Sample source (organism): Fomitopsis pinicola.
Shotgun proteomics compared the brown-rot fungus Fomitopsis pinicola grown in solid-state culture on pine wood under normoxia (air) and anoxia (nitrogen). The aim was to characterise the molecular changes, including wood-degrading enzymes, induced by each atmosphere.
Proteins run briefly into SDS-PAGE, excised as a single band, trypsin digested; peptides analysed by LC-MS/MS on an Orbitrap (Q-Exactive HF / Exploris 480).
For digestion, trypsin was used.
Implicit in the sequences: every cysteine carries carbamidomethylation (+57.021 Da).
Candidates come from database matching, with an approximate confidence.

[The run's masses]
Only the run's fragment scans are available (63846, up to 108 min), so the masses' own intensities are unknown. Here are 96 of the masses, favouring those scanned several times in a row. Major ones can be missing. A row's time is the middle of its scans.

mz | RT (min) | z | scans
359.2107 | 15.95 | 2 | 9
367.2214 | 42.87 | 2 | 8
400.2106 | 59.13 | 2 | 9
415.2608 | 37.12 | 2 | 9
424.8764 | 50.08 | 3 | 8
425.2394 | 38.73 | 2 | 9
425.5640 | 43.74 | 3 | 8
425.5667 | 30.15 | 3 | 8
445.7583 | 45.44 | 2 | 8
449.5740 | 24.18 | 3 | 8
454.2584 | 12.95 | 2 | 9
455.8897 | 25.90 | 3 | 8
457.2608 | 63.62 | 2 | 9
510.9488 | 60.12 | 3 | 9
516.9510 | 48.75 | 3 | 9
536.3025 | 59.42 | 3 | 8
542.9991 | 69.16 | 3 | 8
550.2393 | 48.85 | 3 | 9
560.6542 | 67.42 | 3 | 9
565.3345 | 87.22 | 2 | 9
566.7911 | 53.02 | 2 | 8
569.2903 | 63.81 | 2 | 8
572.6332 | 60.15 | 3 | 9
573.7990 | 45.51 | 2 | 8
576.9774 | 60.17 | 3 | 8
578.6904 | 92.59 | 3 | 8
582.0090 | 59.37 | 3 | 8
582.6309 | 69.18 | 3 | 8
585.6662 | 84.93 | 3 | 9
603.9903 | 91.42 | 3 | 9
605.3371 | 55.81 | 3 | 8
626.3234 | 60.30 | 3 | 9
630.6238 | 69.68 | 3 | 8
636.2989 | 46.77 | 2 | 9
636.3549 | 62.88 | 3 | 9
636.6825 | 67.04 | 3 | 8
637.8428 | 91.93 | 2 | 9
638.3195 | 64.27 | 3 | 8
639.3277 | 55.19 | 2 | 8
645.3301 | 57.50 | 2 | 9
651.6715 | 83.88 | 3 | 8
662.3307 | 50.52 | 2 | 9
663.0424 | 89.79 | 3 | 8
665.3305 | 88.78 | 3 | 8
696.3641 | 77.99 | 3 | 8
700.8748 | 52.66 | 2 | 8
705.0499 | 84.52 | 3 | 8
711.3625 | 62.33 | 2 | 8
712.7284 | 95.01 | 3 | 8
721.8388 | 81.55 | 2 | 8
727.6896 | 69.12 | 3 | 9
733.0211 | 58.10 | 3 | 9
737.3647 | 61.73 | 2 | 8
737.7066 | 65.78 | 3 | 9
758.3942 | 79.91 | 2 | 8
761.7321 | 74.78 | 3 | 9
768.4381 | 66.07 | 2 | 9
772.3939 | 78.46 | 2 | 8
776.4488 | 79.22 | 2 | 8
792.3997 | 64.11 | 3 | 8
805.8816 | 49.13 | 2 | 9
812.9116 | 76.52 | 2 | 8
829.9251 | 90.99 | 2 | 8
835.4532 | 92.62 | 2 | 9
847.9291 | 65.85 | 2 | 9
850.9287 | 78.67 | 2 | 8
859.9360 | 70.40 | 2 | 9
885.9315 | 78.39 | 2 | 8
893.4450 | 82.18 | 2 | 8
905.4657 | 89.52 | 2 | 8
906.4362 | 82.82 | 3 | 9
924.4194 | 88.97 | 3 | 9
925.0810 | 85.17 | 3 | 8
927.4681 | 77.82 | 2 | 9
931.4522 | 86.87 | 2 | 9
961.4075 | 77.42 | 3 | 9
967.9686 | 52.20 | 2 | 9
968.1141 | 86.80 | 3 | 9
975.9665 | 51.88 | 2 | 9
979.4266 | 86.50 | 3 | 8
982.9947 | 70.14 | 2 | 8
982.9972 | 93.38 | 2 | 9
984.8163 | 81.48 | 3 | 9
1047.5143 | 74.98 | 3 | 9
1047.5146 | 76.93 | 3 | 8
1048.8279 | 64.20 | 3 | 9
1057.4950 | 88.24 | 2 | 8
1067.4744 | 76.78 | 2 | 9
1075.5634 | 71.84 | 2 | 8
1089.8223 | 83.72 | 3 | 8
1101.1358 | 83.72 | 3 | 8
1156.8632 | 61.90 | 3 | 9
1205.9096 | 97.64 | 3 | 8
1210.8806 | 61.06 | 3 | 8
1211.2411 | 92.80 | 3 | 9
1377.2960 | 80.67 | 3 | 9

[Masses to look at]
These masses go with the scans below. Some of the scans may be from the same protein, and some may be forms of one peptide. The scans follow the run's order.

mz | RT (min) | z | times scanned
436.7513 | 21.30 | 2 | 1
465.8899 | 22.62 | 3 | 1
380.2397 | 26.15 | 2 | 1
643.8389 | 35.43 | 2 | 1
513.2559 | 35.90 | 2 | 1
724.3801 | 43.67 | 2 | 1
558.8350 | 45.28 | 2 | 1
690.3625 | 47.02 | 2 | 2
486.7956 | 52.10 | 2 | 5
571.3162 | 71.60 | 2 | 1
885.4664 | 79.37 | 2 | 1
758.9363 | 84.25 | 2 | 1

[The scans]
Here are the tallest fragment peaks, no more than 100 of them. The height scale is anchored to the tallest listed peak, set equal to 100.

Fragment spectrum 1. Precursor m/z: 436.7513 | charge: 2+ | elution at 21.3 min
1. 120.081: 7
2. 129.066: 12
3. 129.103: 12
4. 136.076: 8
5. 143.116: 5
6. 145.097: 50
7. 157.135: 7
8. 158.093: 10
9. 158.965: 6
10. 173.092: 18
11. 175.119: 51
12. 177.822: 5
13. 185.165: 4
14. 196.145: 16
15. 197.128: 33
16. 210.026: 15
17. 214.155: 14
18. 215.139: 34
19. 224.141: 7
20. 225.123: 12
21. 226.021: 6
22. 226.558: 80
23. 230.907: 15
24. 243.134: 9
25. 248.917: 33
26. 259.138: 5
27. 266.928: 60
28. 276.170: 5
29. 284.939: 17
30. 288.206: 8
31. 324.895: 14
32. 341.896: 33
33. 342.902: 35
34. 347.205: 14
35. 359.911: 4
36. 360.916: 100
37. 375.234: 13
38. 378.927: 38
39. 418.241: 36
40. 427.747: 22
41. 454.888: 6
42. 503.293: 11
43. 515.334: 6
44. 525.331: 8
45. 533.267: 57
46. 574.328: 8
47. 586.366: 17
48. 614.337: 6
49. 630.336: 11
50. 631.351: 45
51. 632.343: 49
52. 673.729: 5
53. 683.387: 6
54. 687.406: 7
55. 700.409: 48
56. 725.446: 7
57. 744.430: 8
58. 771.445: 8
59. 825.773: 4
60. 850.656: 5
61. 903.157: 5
Interpreted peaks:
ion	m/z
y1	175.119
y2	288.206
y3	375.234
y4	503.293
y5	574.328
y6	631.351
y7	744.430
y1-NH3	158.093
b2-H2O	224.141
b2-NH3	225.123
a2	214.155
prec-H2O++	427.747
Match: QLGAQSLR - very strong

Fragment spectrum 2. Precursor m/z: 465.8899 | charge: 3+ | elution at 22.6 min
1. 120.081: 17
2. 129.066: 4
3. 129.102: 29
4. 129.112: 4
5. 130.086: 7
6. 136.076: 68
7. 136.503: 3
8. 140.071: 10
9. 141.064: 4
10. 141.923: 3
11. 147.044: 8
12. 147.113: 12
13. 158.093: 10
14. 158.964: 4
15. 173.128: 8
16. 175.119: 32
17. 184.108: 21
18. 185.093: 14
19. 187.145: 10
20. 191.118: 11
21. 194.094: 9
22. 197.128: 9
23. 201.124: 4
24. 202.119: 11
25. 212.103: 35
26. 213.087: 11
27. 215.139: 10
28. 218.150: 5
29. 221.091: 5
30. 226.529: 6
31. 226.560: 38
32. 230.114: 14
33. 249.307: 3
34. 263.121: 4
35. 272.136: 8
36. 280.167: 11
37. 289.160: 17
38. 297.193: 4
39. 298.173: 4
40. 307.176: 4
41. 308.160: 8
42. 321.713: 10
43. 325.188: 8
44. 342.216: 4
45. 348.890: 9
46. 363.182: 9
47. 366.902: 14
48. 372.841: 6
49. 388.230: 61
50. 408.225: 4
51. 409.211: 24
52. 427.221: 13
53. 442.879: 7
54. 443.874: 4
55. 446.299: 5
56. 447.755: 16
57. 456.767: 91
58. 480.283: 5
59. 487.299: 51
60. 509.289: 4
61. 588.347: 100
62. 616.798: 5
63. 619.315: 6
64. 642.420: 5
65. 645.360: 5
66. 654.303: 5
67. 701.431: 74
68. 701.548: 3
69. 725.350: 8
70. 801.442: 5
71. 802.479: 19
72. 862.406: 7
Interpreted peaks:
ion	m/z
y1	147.113
y2	218.150
y6	654.303
y7	725.350
y7++	363.182
y8	862.406
y12++	616.798
b2	221.091
y1-H2O	129.102
y1-NH3	130.086
y2-NH3	201.124
immonium Y	136.076
Match: YGEIAHADYSAAK - strong
Probably co-isolated: QTLTVVNR/2 at m/z 465.77, with y1 175.119, b2 230.114, y2 289.160, y3 388.230, y4 487.299, y5 588.347, y6 701.431, y7 802.479

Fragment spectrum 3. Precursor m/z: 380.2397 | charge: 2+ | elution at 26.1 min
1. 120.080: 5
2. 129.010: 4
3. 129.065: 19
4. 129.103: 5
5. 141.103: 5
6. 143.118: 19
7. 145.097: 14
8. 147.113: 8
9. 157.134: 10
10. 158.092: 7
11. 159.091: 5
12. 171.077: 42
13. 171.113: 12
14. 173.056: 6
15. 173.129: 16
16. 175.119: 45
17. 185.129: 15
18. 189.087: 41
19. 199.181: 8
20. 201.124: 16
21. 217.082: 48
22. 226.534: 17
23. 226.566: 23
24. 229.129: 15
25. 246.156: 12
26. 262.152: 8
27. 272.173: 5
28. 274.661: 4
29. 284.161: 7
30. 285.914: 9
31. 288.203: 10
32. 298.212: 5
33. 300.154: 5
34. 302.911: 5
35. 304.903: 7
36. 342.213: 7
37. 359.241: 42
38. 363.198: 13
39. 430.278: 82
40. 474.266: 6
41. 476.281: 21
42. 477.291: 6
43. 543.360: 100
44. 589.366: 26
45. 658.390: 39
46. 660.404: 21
Interpreted peaks:
ion	m/z
y1	175.119
y2	262.152
y3	363.198
y4	476.281
y5	589.366
y6	660.404
b2	171.113
y1-NH3	158.092
a2	143.118
internal-AIL	298.212
Match: VAILTSR - very strong

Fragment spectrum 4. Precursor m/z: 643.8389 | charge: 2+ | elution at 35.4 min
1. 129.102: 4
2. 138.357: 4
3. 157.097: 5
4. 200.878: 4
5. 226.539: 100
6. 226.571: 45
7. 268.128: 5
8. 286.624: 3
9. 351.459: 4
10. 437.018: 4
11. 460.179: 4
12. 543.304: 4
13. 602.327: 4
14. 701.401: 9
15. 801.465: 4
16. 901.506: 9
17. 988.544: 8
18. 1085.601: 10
Interpreted peaks:
ion	m/z
y5	602.327
y6	701.401
y8	901.506
y9	988.544
y10	1085.601
y10++	543.304
Match: SNPSTVVNIEAR - strong

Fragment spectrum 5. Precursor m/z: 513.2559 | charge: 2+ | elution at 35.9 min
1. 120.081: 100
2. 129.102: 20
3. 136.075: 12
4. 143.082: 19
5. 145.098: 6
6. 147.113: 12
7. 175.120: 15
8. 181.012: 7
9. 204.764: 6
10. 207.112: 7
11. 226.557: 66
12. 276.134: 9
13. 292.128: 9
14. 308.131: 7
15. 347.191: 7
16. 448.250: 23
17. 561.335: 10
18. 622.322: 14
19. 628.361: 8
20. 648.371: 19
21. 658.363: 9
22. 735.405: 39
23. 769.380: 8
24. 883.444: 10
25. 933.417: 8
Interpreted peaks:
ion	m/z
y1	147.113
y3	347.191
y5	622.322
y6	769.380
y7	883.444
b2	143.082
y1-H2O	129.102
immonium F	120.081
Match: AANFFQAEK - very strong

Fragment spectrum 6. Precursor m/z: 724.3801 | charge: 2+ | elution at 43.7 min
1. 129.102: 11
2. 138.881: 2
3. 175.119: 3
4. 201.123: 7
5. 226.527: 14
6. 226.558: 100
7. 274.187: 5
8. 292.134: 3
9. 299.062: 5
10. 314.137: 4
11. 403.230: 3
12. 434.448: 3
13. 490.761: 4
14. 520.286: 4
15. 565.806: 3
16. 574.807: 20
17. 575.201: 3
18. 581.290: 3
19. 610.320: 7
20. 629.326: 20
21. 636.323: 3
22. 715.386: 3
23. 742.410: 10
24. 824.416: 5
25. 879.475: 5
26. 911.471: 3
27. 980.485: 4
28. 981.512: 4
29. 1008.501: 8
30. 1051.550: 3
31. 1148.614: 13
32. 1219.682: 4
Interpreted peaks: -
Match: no reliable match

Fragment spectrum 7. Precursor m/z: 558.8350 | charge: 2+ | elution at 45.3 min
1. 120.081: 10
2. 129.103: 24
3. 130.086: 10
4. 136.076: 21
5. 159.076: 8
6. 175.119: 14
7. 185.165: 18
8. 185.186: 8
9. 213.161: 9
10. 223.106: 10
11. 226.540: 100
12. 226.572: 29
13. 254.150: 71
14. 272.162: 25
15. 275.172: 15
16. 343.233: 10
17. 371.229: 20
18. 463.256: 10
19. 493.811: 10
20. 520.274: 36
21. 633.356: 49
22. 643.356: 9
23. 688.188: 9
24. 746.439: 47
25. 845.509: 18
Interpreted peaks:
ion	m/z
y3	275.172
y5	463.256
y6	520.274
y7	633.356
y8	746.439
y9	845.509
b2	159.076
b3	272.162
b4	371.229
y1-H2O	129.103
y1-NH3	130.086
b3-H2O	254.150
a4	343.233
internal-IV-CO	185.165
internal-IV	213.161
Match: ASIVIIGSTAGK - very strong

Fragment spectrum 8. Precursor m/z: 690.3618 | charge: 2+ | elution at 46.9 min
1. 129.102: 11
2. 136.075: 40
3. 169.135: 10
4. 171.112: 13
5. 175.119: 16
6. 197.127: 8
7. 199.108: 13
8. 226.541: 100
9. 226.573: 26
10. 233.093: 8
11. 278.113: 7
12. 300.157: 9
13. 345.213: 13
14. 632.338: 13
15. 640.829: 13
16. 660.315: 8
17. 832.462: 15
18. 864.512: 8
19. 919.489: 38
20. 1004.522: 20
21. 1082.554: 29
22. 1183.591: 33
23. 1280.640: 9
Interpreted peaks:
ion	m/z
y1	175.119
y5	632.338
y7	832.462
y8	919.489
y9	1082.554
y10	1183.591
y11	1280.640
y11++	640.829
b2	197.127
a2	169.135
internal-PT-CO	171.112
internal-PT	199.108
immonium Y	136.075
Match: VPTYSTVTQLDR - very strong

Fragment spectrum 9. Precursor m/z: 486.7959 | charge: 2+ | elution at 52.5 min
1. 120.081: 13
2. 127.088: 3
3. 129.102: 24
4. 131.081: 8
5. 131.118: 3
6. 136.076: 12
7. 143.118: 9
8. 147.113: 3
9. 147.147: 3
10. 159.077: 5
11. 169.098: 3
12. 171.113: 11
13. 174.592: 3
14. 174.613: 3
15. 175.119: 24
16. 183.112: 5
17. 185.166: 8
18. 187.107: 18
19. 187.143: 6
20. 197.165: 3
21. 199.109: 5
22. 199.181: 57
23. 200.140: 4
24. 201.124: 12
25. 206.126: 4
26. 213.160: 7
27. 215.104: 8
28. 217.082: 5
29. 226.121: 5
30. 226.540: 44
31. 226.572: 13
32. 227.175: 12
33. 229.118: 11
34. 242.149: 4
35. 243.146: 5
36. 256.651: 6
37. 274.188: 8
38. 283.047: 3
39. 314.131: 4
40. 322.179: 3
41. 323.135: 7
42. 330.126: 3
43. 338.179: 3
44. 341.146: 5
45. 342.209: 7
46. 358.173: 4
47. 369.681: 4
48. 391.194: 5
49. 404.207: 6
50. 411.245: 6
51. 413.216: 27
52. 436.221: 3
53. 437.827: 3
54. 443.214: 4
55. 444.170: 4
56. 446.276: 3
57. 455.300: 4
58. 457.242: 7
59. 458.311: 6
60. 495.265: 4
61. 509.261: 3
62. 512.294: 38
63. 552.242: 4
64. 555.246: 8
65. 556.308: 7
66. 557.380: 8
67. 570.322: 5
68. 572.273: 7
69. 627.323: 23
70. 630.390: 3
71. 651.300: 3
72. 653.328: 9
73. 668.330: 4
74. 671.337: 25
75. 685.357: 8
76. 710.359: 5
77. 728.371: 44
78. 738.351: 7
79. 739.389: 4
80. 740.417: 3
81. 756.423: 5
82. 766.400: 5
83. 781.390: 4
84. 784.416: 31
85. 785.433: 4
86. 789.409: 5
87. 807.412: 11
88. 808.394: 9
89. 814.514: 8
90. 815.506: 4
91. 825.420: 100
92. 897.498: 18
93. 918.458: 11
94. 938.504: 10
Interpreted peaks:
ion	m/z
y1	175.119
y2	274.188
y4	458.311
y5	557.380
y8	814.514
b2	159.077
a2	131.081
Match: SAGSLVALVR - very weak

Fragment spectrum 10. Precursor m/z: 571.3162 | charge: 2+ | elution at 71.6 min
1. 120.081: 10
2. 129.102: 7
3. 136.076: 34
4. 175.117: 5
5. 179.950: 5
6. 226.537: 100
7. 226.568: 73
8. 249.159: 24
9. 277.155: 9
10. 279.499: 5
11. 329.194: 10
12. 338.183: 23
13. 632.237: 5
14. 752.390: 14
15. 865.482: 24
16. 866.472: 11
Interpreted peaks:
ion	m/z
y1	175.117
y2	338.183
y6	752.390
y7	865.482
b2	277.155
a2	249.159
immonium Y	136.076
Match: YILSVIDYR - very strong

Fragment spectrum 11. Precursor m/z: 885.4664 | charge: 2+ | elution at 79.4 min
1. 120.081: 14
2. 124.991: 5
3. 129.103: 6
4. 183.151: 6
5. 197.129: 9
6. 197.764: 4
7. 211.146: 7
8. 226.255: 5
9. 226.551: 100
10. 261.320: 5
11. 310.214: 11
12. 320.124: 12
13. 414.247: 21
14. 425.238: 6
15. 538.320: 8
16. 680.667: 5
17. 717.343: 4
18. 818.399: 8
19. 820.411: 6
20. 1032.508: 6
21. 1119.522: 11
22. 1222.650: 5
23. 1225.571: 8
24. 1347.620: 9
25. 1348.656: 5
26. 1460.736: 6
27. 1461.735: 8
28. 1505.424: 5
Interpreted peaks:
ion	m/z
y4	414.247
y7	717.343
y8	818.399
y10	1032.508
y11	1119.522
y13	1347.620
y14	1460.736
b2	211.146
b3	310.214
b5	538.320
y16-NH3++	820.411
a2	183.151
internal-PVID	425.238
y14 M+1	1461.735
Match: IPVIDLSDVTSTDPAAR - very strong

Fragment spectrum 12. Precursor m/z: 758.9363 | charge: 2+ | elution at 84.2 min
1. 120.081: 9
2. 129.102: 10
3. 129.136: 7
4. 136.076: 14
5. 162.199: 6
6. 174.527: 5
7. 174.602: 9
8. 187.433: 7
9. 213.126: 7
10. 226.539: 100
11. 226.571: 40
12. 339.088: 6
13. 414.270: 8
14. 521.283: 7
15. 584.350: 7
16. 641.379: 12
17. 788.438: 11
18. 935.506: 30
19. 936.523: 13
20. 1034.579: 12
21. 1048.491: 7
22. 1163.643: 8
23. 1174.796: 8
Interpreted peaks:
ion	m/z
y5	584.350
y6	641.379
y7	788.438
y8	935.506
y9	1034.579
immonium F	120.081
Match: LLQQVFFGPLQAR - strong

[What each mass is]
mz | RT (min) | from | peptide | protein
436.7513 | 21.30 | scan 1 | QLGAQSLR | Uncharacterized protein (S8G4S6)
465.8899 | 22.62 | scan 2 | YGEIAHADYSAAK | NAD-binding protein (S8FCE7)
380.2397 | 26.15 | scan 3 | VAILTSR | Zn(2)-C6 fungal-type domain-containing protein (S8ECK2)
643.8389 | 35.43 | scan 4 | SNPSTVVNIEAR | Uncharacterized protein (S8G4S6)
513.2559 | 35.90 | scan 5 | AANFFQAEK | Zn(2)-C6 fungal-type domain-containing protein (S8ECK2)
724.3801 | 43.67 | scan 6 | not assigned | -
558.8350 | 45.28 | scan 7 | ASIVIIGSTAGK | NAD-binding protein (S8FCE7)
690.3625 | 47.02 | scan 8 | VPTYSTVTQLDR | Zn(2)-C6 fungal-type domain-containing protein (S8ECK2)
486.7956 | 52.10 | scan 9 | SAGSLVALVR (only a guess) | Zn(2)-C6 fungal-type domain-containing protein (S8ECK2), if the peptide is right
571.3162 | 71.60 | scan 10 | YILSVIDYR | RING-type E3 ubiquitin transferase (S8FN63)
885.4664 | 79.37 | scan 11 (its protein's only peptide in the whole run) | IPVIDLSDVTSTDPAAR | Fe2OG dioxygenase domain-containing protein (S8E6I6) (rests on one peptide)
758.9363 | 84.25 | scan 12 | LLQQVFFGPLQAR | RING-type E3 ubiquitin transferase (S8FN63)

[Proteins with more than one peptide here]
- Scans 1 and 4: 2 peptides of Uncharacterized protein (FOMPIDRAFT_1027415, S8G4S6, Fomitopsis schrenkii). These scans cover residues 574-581 and 770-781 of its 1157 residues.
- Scans 2 and 7: 2 peptides of NAD-binding protein (FOMPIDRAFT_76267, S8FCE7, Fomitopsis schrenkii). These scans cover residues 143-167 of its 272 residues.
- Scans 3, 5 and 8: 3 peptides of Zn(2)-C6 fungal-type domain-containing protein (FOMPIDRAFT_1030155, S8ECK2, Fomitopsis schrenkii). These scans cover residues 93-99, 466-477 and 624-632 of its 862 residues. Scan 9 may belong here too.
- Scans 10 and 12: 2 peptides of RING-type E3 ubiquitin transferase (FOMPIDRAFT_1035857, S8FN63, Fomitopsis schrenkii). These scans cover residues 79-91 and 213-221 of its 837 residues.